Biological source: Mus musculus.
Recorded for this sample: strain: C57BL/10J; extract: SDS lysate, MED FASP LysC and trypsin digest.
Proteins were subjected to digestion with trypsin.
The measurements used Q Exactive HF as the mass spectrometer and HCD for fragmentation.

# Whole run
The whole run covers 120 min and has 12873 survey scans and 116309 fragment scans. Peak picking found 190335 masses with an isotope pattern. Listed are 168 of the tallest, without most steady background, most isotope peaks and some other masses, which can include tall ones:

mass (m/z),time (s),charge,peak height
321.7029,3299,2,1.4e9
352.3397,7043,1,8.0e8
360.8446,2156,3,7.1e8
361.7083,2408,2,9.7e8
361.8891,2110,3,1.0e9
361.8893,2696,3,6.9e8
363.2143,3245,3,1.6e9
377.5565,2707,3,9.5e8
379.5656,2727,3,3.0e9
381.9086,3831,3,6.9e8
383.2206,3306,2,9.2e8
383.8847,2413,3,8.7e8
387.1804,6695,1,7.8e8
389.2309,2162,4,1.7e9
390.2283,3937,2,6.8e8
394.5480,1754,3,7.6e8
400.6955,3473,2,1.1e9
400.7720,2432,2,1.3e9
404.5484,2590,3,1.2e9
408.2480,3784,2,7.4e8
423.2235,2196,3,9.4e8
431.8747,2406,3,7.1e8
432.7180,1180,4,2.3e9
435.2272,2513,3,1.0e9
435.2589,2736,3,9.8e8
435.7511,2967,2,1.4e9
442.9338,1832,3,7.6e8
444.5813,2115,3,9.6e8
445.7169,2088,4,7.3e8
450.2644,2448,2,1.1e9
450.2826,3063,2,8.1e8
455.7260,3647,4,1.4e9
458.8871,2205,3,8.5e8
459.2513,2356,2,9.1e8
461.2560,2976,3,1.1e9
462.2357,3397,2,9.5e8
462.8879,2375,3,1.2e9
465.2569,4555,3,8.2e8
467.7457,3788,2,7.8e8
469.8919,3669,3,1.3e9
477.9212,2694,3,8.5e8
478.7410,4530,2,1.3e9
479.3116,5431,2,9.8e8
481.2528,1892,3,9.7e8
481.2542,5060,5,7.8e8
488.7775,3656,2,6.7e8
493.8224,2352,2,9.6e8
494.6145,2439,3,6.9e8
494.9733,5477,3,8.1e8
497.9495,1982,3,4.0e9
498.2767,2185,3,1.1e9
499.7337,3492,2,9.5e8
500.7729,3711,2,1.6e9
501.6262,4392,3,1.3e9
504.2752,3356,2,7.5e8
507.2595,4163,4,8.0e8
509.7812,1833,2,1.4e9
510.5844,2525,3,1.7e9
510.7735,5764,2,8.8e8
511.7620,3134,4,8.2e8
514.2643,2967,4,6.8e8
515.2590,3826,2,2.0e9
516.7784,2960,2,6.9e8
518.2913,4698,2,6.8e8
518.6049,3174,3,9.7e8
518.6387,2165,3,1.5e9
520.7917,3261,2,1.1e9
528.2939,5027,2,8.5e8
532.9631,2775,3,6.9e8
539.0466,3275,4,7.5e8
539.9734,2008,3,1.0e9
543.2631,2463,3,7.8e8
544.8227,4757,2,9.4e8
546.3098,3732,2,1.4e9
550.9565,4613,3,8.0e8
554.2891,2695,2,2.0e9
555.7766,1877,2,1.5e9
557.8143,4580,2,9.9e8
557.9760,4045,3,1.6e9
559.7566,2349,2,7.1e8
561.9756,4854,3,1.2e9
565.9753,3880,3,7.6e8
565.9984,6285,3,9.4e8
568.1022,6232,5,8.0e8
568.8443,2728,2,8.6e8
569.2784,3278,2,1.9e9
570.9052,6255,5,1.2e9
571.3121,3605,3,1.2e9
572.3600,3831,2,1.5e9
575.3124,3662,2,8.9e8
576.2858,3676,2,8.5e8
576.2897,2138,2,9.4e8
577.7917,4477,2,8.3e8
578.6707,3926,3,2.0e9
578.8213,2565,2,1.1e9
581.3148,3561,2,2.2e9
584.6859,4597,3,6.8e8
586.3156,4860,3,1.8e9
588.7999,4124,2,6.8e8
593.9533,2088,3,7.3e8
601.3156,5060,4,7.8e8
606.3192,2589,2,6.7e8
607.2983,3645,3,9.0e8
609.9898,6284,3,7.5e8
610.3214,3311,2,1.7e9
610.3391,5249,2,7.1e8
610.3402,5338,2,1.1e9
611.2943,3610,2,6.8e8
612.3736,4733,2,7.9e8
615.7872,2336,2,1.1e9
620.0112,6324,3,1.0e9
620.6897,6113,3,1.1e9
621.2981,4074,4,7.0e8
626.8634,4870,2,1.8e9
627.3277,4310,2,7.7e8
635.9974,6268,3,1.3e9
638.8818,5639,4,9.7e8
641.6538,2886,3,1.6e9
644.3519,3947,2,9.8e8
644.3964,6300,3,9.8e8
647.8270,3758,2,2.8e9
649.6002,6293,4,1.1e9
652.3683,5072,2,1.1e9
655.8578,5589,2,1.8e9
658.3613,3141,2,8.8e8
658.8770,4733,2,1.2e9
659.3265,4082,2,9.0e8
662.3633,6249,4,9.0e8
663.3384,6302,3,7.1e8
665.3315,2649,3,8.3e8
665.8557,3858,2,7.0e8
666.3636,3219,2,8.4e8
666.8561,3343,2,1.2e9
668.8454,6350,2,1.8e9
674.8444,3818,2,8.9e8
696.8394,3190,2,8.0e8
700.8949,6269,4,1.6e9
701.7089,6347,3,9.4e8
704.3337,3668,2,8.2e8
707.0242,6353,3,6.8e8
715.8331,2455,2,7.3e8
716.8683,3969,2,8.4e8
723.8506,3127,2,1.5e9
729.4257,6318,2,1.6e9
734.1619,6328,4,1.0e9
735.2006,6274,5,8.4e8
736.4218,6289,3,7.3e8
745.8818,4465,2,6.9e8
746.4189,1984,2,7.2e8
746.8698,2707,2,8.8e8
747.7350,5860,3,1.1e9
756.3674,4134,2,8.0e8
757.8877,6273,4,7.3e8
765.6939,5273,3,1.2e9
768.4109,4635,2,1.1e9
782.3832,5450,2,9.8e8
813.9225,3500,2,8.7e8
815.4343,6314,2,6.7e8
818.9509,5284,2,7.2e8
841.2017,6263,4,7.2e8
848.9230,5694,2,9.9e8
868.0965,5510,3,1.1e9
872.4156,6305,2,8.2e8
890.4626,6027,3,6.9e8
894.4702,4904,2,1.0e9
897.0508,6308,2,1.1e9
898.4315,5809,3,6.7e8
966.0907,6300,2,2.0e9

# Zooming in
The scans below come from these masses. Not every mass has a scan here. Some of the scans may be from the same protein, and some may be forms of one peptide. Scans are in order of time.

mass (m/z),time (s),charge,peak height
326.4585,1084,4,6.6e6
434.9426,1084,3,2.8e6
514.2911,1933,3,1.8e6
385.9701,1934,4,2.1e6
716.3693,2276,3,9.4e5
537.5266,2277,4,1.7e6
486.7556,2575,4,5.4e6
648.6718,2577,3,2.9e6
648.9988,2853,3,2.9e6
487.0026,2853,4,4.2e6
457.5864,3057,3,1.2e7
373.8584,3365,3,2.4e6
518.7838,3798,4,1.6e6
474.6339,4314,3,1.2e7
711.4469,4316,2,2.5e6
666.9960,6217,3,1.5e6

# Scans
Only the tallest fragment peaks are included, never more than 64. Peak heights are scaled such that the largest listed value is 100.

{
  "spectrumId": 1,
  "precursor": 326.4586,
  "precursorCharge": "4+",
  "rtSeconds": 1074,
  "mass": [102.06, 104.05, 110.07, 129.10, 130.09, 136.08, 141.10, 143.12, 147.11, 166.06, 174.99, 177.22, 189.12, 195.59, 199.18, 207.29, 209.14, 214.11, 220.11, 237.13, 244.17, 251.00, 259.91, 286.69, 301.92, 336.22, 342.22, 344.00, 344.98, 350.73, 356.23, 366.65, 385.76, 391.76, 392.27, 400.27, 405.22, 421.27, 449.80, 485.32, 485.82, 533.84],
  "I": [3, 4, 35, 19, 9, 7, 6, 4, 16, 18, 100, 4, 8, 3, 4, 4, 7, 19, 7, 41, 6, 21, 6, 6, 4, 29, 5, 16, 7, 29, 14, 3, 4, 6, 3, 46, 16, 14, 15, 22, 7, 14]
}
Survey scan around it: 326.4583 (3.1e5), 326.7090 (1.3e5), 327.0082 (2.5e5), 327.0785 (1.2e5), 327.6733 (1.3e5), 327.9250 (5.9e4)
Sequence: VHPAVVIRQRK (confident)
Source protein: Large ribosomal subunit protein uL14 (Rpl23, P62830)
Peak annotations: imm H at 110.07 | y1-H2O+ at 129.10 | y1-NH3+ at 130.09 | y1+ at 147.11 | a2+ at 209.14 | b2+ at 237.13 | y5-NH3++ at 342.22 | y5++ at 350.73 | y9+++ at 356.23 | y6-NH3++ at 391.76 | y6++ at 400.27 | b4+ at 405.22 | y7++ at 449.80 | y8++ at 485.32 | y9++ at 533.84

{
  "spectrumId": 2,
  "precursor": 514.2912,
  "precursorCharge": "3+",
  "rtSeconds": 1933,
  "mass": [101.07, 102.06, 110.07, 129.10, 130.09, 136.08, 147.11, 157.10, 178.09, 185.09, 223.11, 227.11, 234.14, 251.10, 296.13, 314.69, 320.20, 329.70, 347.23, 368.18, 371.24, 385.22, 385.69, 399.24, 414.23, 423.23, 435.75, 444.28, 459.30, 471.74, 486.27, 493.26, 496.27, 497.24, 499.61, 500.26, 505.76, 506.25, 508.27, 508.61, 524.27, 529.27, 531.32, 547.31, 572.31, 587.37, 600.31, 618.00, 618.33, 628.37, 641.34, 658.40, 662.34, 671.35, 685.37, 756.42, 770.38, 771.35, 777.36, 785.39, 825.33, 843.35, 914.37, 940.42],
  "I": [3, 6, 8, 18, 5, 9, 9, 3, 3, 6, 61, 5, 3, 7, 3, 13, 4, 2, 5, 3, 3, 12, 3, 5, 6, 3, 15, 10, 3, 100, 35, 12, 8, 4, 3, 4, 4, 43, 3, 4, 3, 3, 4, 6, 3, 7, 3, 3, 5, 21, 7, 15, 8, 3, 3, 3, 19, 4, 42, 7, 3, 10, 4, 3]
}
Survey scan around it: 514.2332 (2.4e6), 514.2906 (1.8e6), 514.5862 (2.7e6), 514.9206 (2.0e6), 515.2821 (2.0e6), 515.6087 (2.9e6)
Sequence: LDRANAEIAQVRGK (fairly confident)
Source protein: Isoform 3 of Transforming acidic coiled-coil-containing protein 2 (Tacc2, Q9JJG0-3) (or a close relative)
Peak annotations: imm Q at 101.07 | imm E at 102.06 | y1-H2O+ at 129.10 | y1-NH3+ at 130.09 | y1+ at 147.11 | y6++ at 329.70 | b3+ at 385.22 | b7++ at 385.69 | y4+ at 459.30 | y5+ at 587.37 | b6+ at 641.34 | y6+ at 658.40 | b7+ at 770.38
Probably mixed in: SYDDAESLK/2 at m/z 514.23, with b2+ at 251.10 | y3+ at 347.23 | y5+ at 547.31 | y6+ at 662.34 | y7+ at 777.36 | y8+ at 940.42

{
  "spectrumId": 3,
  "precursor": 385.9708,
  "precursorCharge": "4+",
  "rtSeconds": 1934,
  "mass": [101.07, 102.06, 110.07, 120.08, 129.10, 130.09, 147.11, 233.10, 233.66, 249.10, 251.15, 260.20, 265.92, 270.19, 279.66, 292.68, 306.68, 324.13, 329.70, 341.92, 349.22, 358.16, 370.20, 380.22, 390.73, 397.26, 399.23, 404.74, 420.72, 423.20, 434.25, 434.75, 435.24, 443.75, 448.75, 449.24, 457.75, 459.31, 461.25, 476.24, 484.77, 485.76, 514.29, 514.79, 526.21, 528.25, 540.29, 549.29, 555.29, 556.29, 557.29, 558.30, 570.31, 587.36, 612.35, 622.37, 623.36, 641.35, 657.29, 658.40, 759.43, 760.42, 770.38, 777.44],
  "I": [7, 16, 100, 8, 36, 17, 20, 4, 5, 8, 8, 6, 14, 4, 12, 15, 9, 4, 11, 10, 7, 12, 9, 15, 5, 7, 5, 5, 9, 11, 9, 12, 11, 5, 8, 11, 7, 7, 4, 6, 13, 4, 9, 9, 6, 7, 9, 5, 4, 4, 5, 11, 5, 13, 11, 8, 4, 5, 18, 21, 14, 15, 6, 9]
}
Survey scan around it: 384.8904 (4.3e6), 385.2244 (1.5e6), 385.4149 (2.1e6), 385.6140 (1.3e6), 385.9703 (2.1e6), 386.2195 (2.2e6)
Same neutral mass as scan 2, at another charge and at about the same time. Recurring here: scan 2's b7+, y1+, y4+, y5+, y6+ and y6++.
Sequence: LDRANAEIAQVRGK (fairly confident)
Source protein: Isoform 3 of Transforming acidic coiled-coil-containing protein 2 (Tacc2, Q9JJG0-3) (or a close relative)
Peak annotations: imm Q at 101.07 | imm E at 102.06 | y1-H2O+ at 129.10 | y1-NH3+ at 130.09 | y1+ at 147.11 | y6++ at 329.70 | y4+ at 459.31 | p+++ at 514.29 | y5+ at 587.36 | y6+ at 658.40 | b7+ at 770.38

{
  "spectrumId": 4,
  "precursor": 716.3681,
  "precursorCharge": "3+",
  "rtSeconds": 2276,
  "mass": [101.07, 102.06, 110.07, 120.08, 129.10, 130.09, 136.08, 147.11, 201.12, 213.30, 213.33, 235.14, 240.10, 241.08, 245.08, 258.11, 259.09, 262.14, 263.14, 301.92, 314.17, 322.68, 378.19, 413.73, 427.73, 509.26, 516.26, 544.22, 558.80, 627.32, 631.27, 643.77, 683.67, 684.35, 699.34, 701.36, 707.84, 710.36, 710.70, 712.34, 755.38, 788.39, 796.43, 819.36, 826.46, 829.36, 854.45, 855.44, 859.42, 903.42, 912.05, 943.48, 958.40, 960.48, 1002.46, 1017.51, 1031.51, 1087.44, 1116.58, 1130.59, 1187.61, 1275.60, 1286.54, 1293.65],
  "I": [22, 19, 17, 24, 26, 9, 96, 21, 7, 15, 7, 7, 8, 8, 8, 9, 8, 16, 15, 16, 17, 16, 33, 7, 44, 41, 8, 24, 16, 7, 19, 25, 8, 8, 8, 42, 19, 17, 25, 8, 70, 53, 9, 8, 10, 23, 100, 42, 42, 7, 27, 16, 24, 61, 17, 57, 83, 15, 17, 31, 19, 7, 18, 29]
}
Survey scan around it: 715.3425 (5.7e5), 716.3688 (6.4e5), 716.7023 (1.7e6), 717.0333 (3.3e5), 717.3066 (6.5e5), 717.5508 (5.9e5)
Sequence: ARAVDNQVYVATASPARDDK (confident)
Source protein: Omega-amidase NIT2 (Nit2, Q9JHW2)
Peak annotations: imm Q at 101.07 | y1-H2O+ at 129.10 | y1-NH3+ at 130.09 | imm Y at 136.08 | y1+ at 147.11 | internal-VY-CO at 235.14 | y2+ at 262.14 | internal-VY at 263.14 | b6++ at 314.17 | b7++ at 378.19 | b8++ at 427.73 | b9++ at 509.26 | y10++ at 516.26 | b10++ at 558.80 | b6+ at 627.32 | y6+ at 701.36 | p-H2O+++ at 710.36 | p-NH3+++ at 710.70 | b7+ at 755.38 | y7+ at 788.39 | a8+ at 826.46 | b8+ at 854.45 | y8+ at 859.42 | b18++ at 943.48 | y9+ at 960.48 | b9+ at 1017.51 | y10+ at 1031.51 | b10+ at 1116.58 | y11+ at 1130.59 | b11+ at 1187.61 | y12+ at 1293.65

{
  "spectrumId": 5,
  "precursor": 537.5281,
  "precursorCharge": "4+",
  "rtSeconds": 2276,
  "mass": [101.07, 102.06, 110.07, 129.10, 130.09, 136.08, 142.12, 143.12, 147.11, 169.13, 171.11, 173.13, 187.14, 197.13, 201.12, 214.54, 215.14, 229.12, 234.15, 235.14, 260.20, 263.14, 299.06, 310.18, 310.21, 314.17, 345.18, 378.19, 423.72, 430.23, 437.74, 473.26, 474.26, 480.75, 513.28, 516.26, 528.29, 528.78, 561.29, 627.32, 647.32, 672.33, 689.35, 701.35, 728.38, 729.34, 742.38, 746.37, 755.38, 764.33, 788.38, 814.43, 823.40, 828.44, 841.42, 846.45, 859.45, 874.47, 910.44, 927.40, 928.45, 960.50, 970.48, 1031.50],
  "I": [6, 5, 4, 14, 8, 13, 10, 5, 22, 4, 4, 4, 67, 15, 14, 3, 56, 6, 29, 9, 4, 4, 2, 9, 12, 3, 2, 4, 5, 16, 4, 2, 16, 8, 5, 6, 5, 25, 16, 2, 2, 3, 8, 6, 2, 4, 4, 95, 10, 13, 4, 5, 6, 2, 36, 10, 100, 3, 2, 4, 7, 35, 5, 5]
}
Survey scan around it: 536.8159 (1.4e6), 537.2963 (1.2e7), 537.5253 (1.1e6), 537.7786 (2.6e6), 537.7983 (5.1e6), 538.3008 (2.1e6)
Same neutral mass as scan 4, at another charge and at about the same time. Shared peaks include that scan's b6++, b7+, b7++, y1+, y6+, y7+, y10+ and y10++.
Sequence: ARAVDNQVYVATASPARDDK (fairly confident)
Source protein: Omega-amidase NIT2 (Nit2, Q9JHW2)
Peak annotations: imm Q at 101.07 | y1-H2O+ at 129.10 | y1-NH3+ at 130.09 | imm Y at 136.08 | y1+ at 147.11 | b6++ at 314.17 | b7++ at 378.19 | b5+ at 513.28 | y10++ at 516.26 | b6+ at 627.32 | y12++ at 647.32 | y6+ at 701.35 | b7+ at 755.38 | y7+ at 788.38 | y8-H2O+ at 841.42 | y10+ at 1031.50
Probably mixed in: ITIGQSPTEK/2 at m/z 537.30, with b2+ at 215.14 | y4+ at 474.26 | y5+ at 561.29 | y6+ at 689.35 | y7+ at 746.37 | y8+ at 859.45 | y9+ at 960.50

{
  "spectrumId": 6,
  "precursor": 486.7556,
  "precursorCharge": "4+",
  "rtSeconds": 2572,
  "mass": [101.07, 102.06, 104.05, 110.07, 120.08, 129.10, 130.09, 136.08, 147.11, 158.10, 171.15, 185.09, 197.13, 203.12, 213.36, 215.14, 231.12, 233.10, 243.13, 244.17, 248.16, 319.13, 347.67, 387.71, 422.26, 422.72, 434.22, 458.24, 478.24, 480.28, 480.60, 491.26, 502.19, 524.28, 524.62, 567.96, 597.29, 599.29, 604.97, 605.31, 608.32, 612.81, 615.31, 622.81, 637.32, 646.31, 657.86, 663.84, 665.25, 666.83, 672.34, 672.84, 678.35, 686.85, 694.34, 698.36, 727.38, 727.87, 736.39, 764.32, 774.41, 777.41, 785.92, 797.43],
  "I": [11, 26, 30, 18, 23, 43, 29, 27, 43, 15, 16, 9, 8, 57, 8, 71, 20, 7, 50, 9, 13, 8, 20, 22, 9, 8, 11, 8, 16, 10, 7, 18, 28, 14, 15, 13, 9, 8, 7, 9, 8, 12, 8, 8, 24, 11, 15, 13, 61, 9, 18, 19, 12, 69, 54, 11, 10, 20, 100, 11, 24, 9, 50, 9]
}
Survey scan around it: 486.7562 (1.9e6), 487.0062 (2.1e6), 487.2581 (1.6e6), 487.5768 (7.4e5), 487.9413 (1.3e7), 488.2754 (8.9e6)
Sequence: LEMVVVNGRGDGPRSETK (fairly confident)
Source protein: Neurofascin (Nfasc, A0A087WPX3)
Peak annotations: imm E at 102.06 | imm M at 104.05 | y1-H2O+ at 129.10 | y1-NH3+ at 130.09 | y1+ at 147.11 | internal-MV-CO at 203.12 | a2+ at 215.14 | internal-MV at 231.12 | b2+ at 243.13 | y2+ at 248.16 | y7++ at 387.71 | y13+++ at 458.24 | y14+++ at 491.26 | y15+++ at 524.28 | y15+++ iso1 at 524.62 | y16+++ at 567.96 | b12-H2O++ at 605.31 | y12++ at 637.32 | y13-NH3++ at 678.35 | y13++ at 686.85 | y14-H2O++ at 727.38 | y14-NH3++ at 727.87 | y14++ at 736.39 | y7+ at 774.41 | y15-NH3++ at 777.41 | y15++ at 785.92
Probably mixed in: DRDDYVPYTGEK/3 at m/z 486.56, with y4+ at 434.22 | b4+ at 502.19 | y5+ at 597.29 | b5+ at 665.25 | y6+ at 694.34

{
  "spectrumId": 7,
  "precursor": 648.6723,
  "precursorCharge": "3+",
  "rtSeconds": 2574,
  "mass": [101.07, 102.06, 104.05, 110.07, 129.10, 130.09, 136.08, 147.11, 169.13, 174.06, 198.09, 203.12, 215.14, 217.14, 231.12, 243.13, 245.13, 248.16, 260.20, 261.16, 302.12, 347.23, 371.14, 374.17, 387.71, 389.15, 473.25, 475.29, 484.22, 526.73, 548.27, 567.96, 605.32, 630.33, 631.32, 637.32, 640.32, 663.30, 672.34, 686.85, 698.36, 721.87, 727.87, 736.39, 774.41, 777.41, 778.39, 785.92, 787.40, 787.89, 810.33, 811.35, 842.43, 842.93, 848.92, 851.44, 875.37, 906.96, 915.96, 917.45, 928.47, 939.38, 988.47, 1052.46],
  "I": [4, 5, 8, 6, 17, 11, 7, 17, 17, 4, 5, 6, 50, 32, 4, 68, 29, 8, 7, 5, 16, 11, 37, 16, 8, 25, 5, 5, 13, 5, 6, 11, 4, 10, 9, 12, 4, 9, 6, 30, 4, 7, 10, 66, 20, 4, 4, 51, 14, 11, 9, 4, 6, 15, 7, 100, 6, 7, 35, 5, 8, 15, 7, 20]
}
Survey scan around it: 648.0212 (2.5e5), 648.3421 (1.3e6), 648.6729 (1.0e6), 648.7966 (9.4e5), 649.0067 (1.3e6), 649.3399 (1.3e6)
The same neutral mass as scan 6, in a different charge state and at about the same time. Recurring here: scan 6's y2+, y7+, y7++, y12++, y13++, y14++, y15++ and y16+++.
Sequence: LEMVVVNGRGDGPRSETK (confident)
Source protein: Neurofascin (Nfasc, A0A087WPX3)
Peak annotations: imm E at 102.06 | imm M at 104.05 | y1-H2O+ at 129.10 | y1-NH3+ at 130.09 | y1+ at 147.11 | internal-MV-CO at 203.12 | a2+ at 215.14 | internal-MV at 231.12 | b2+ at 243.13 | y2+ at 248.16 | b3+ at 374.17 | y7++ at 387.71 | b4+ at 473.25 | y16+++ at 567.96 | y12++ at 637.32 | y13++ at 686.85 | y14-NH3++ at 727.87 | y14++ at 736.39 | y7+ at 774.41 | y15-NH3++ at 777.41 | y15++ at 785.92 | y16-NH3++ at 842.93 | b16++ at 848.92 | y16++ at 851.44 | y17-H2O++ at 906.96 | y17++ at 915.96
Probably mixed in: LMIEM[Oxidation]DGTENK/2 at m/z 648.79, with b2+ at 245.13 | y2+ at 261.16 | y5+ at 548.27 | y6+ at 663.30 | y7+ at 810.33 | y8+ at 939.38 | y9+ at 1052.46

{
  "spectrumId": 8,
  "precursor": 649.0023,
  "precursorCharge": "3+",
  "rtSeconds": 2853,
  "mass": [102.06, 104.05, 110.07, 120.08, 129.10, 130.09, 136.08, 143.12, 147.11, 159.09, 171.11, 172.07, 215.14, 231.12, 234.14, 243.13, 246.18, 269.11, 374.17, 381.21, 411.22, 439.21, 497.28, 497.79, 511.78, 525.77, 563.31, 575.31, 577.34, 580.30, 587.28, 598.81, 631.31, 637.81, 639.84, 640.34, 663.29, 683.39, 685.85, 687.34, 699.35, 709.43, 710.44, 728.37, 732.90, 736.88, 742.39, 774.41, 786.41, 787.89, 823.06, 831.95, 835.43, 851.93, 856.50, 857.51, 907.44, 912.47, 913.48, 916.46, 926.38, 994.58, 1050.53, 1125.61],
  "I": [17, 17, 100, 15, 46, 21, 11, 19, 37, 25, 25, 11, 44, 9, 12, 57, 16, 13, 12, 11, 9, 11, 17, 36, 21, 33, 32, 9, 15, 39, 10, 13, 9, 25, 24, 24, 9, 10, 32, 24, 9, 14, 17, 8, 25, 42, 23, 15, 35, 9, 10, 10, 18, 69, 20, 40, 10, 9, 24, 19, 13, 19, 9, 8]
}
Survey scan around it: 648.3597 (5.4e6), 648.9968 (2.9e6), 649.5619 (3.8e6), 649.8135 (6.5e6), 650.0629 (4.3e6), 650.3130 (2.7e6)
Against scan 7, this peptide measures about 0.99 Da heavier. Recurring here: that scan's b2+, b3+, y1+ and y7+. Shifted by that mass, divided by the ion's charge: that scan's y12++ to 637.81, y13++ to 687.34, y14++ to 736.88, y16++ to 851.93, y17++ to 916.46.
Sequence: LEMVVVN[Deamidated]GRGDGPRSETK (fairly confident)
Source protein: Neurofascin (Nfasc, A0A087WPX3)
Peak annotations: imm E at 102.06 | imm M at 104.05 | y1-H2O+ at 129.10 | y1-NH3+ at 130.09 | y1+ at 147.11 | a2+ at 215.14 | b2+ at 243.13 | b3+ at 374.17 | y11++ at 580.30 | y12++ at 637.81 | y13++ at 687.34 | y14-NH3++ at 728.37 | y14++ at 736.88 | y7+ at 774.41 | b7+ at 786.41 | y16++ at 851.93 | y17-H2O++ at 907.44 | y17++ at 916.46

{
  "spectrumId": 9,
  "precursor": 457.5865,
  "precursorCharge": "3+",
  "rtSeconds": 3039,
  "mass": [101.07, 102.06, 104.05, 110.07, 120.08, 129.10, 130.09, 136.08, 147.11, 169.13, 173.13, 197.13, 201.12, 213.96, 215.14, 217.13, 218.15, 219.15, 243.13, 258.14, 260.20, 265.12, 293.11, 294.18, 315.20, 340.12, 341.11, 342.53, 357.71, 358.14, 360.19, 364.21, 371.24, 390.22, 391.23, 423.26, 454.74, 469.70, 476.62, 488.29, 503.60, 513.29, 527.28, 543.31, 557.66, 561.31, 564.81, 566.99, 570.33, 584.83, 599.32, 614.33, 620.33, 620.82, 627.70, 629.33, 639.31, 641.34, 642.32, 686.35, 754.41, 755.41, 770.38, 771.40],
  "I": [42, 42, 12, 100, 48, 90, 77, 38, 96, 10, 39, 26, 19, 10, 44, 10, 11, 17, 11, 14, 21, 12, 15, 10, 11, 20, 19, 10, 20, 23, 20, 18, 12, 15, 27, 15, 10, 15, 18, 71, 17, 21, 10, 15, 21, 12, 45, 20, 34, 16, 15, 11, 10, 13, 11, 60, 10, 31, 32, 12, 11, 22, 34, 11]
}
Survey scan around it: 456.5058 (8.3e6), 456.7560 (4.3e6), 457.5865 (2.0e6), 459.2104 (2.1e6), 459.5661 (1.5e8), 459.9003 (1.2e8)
Sequence: LENREIQPPFK (confident)
Source protein: Protein kinase C alpha type (Prkca, P20444)
Peak annotations: imm Q at 101.07 | imm E at 102.06 | imm F at 120.08 | y1-H2O+ at 129.10 | y1-NH3+ at 130.09 | y1+ at 147.11 | a2+ at 215.14 | b2+ at 243.13 | y2+ at 294.18 | y3+ at 391.23 | y4+ at 488.29 | y9++ at 564.81 | y5-NH3+ at 599.32 | a5+ at 614.33 | y10-H2O++ at 620.33 | y10-NH3++ at 620.82 | y10++ at 629.33 | b5+ at 642.32 | b6+ at 755.41

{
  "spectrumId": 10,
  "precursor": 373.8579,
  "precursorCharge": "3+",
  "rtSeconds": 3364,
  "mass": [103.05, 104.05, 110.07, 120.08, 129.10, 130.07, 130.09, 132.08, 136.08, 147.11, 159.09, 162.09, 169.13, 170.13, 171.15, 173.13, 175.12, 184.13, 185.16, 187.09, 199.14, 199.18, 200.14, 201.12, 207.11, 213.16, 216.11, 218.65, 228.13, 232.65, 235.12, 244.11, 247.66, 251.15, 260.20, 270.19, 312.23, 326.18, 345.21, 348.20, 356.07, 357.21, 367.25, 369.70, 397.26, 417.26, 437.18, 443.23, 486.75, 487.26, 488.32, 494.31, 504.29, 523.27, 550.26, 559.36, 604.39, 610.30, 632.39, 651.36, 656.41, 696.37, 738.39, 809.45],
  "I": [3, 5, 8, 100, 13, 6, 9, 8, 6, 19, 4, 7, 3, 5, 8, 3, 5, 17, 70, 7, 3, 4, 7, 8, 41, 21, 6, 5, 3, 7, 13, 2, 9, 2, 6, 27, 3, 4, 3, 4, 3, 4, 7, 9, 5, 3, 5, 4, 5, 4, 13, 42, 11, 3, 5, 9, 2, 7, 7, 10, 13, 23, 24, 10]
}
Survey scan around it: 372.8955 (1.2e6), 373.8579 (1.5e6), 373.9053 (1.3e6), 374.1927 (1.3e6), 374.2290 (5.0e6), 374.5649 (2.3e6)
Sequence: FSFSFSNRK (confident)
Source protein: Lysine-specific demethylase PHF2 (Phf2, Q9WTU0)
Peak annotations: imm F at 120.08 | y1-H2O+ at 129.10 | y1-NH3+ at 130.09 | y1+ at 147.11 | a2+ at 207.11 | y5++ at 326.18 | y6++ at 369.70 | y3+ at 417.26 | y7++ at 443.23 | y8++ at 486.75 | y4-NH3+ at 487.26 | y4+ at 504.29 | y5+ at 651.36 | y6+ at 738.39
Probably mixed in: RLPPPAISLR/3 at m/z 373.91, with y1+ at 175.12 | b2+ at 270.19 | b3+ at 367.25 | y4+ at 488.32 | y5+ at 559.36 | b6+ at 632.39 | y6+ at 656.41

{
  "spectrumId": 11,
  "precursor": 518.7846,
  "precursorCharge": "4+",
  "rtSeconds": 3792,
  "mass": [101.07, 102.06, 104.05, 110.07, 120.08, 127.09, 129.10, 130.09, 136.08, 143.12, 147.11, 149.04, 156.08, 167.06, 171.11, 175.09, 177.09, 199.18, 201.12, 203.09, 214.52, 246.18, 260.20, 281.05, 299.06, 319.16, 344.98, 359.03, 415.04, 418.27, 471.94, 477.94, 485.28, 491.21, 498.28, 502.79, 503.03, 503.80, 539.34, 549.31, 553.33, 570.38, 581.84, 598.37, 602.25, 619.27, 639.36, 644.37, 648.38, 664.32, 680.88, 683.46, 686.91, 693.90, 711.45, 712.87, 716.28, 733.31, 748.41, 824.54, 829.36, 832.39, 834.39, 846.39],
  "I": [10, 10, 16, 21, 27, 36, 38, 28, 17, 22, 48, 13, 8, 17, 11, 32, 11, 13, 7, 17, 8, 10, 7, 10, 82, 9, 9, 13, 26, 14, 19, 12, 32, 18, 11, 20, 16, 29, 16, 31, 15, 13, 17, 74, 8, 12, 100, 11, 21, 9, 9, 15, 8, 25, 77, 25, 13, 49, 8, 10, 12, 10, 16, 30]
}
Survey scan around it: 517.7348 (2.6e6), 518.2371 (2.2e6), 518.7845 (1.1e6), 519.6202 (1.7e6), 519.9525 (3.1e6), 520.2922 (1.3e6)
Sequence: GRLNRLPAAGVGDM[Oxidation]VMATVK (fairly confident)
Source protein: Large ribosomal subunit protein uL14 (Rpl23, P62830)
Peak annotations: imm M at 104.05 | y1-H2O+ at 129.10 | y1-NH3+ at 130.09 | y1+ at 147.11 | y4-NH3++ at 201.12 | y2+ at 246.18 | y4+ at 418.27 | p-CH4SO++++ at 502.79 | p-CH4SO++++ iso1 at 503.03 | b10++ at 503.80 | y5+ at 549.31 | b11++ at 553.33 | b12++ at 581.84 | b13++ at 639.36 | y6+ at 648.38 | b14++ at 712.87

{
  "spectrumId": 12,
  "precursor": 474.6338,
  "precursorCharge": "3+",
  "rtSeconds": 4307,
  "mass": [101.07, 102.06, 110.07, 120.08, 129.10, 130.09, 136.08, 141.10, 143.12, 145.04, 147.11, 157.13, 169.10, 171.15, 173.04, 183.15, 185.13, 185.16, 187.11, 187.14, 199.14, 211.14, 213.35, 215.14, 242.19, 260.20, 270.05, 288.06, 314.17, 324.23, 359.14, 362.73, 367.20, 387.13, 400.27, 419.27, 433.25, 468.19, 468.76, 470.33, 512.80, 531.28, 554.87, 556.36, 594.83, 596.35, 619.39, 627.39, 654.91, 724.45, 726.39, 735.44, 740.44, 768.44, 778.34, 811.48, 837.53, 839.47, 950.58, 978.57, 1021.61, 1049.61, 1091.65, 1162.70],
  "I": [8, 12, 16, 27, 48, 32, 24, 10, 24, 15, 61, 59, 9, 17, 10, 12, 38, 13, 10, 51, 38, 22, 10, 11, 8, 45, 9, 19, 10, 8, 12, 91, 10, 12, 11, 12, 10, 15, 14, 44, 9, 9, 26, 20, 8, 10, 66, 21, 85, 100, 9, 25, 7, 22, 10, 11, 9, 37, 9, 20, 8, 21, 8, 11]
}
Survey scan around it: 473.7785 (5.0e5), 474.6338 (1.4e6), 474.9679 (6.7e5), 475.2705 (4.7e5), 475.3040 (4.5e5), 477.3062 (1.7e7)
Sequence: LAEIRQQIPILK (confident)
Source protein: Omega-amidase NIT2 (Nit2, Q9JHW2)
Peak annotations: imm Q at 101.07 | imm E at 102.06 | y1-H2O+ at 129.10 | y1-NH3+ at 130.09 | y1+ at 147.11 | a2+ at 157.13 | b2+ at 185.13 | y3++ at 187.14 | y2-H2O+ at 242.19 | y2+ at 260.20 | b3+ at 314.17 | internal-IPI at 324.23 | y4+ at 470.33 | y9++ at 554.87 | y10++ at 619.39 | y11++ at 654.91 | a7+ at 811.48 | b7+ at 839.47 | b9+ at 1049.61 | b10+ at 1162.70

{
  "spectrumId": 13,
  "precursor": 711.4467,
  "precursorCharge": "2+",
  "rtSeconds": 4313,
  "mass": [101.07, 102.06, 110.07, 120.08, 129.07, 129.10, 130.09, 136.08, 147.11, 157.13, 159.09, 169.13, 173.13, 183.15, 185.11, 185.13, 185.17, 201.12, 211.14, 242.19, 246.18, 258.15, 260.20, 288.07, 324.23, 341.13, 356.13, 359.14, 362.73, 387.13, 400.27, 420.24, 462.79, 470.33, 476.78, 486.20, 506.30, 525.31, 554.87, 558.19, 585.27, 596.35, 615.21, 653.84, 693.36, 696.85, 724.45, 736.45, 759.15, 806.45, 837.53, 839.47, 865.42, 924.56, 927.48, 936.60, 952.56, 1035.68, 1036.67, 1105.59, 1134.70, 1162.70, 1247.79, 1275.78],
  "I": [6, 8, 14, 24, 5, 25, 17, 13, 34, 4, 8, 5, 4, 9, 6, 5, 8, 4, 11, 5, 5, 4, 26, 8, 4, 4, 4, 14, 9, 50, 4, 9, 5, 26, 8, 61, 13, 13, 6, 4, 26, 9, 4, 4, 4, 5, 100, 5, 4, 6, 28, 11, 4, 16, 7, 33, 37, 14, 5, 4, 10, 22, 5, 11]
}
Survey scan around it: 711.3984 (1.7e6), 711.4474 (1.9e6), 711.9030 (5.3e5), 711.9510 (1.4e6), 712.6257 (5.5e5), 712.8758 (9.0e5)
The same neutral mass as scan 12, at another charge and at about the same time. The peaks in common include scan 12's b2+, b7+, b10+, y1+, y2+, y4+ and y9++.
Sequence: LAEIRQQIPILK (confident)
Source protein: Omega-amidase NIT2 (Nit2, Q9JHW2)
Peak annotations: imm Q at 101.07 | imm E at 102.06 | y1-H2O+ at 129.10 | y1-NH3+ at 130.09 | y1+ at 147.11 | a2+ at 157.13 | b2+ at 185.13 | y2-H2O+ at 242.19 | y2+ at 260.20 | internal-IPI at 324.23 | b7++ at 420.24 | y4+ at 470.33 | b8++ at 476.78 | b9++ at 525.31 | y9++ at 554.87 | b7+ at 839.47 | a8+ at 924.56 | b8+ at 952.56 | a10+ at 1134.70 | b10+ at 1162.70 | a11+ at 1247.79 | b11+ at 1275.78

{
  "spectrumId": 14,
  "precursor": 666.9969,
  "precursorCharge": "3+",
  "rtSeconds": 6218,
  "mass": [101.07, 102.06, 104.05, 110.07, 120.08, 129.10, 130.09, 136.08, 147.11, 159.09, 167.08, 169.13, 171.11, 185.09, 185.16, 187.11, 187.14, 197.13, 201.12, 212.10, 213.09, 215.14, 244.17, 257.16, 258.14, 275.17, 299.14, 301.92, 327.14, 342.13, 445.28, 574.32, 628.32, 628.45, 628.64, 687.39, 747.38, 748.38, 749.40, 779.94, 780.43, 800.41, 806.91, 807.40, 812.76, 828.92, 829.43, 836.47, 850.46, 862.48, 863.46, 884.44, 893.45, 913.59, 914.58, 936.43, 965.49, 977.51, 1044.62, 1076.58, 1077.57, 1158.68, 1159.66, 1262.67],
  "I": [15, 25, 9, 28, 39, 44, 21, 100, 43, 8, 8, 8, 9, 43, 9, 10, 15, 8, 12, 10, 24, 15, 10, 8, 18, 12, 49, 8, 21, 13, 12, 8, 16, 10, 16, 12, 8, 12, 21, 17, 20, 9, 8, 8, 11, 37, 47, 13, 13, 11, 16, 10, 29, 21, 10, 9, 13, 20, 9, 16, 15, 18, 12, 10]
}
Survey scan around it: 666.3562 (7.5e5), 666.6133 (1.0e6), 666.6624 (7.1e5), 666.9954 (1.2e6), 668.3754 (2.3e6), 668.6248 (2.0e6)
Sequence: DPEGCYRLVDYLEGIQK with an M+1 precursor (confident)
Source protein: Cytochrome c oxidase assembly factor 7 (Coa7, Q921H9)
Peak annotations: imm Q at 101.07 | imm E at 102.06 | y1-H2O+ at 129.10 | y1-NH3+ at 130.09 | imm Y at 136.08 | y1+ at 147.11 | a2+ at 185.09 | b2+ at 213.09 | y2-H2O+ at 257.16 | y2-NH3+ at 258.14 | y2+ at 275.17 | b3+ at 342.13 | y4+ at 445.28 | y5+ at 574.32 | y16+++ at 628.32 | y6+ at 687.39 | y13++ at 800.41 | y14++ at 828.92 | y14++ iso1 at 829.43 | y7+ at 850.46 | y15-H2O++ at 884.44 | y15++ at 893.45 | y8+ at 965.49

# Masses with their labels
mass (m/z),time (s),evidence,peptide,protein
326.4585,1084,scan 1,VHPAVVIRQRK,Rpl23
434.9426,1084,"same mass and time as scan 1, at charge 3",VHPAVVIRQRK,Rpl23
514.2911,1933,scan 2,LDRANAEIAQVRGK,Tacc2 (or a close relative)
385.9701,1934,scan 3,LDRANAEIAQVRGK,Tacc2 (or a close relative)
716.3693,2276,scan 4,ARAVDNQVYVATASPARDDK,Nit2
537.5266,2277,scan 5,ARAVDNQVYVATASPARDDK,Nit2
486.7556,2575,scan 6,LEMVVVNGRGDGPRSETK,Nfasc
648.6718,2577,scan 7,LEMVVVNGRGDGPRSETK,Nfasc
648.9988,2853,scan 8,LEMVVVN[Deamidated]GRGDGPRSETK,Nfasc
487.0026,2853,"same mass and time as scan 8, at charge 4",LEMVVVN[Deamidated]GRGDGPRSETK,Nfasc
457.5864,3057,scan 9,LENREIQPPFK,Prkca
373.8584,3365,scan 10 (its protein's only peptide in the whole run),FSFSFSNRK,Phf2 (rests on one peptide)
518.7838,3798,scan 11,GRLNRLPAAGVGDM[Oxidation]VMATVK,Rpl23
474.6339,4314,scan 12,LAEIRQQIPILK,Nit2
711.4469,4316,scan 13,LAEIRQQIPILK,Nit2
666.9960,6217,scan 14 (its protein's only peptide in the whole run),DPEGCYRLVDYLEGIQK with an M+1 precursor,Coa7 (rests on one peptide)

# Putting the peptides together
- Scans 1 and 11: 2 peptides of Large ribosomal subunit protein uL14 (Rpl23, P62830). These scans cover residues 47-66 and 76-86 of its 140 residues.
- Scans 4, 5, 12 and 13: 2 peptides of Omega-amidase NIT2 (Nit2, Q9JHW2). These scans cover residues 194-213 and 251-262 of its 276 residues.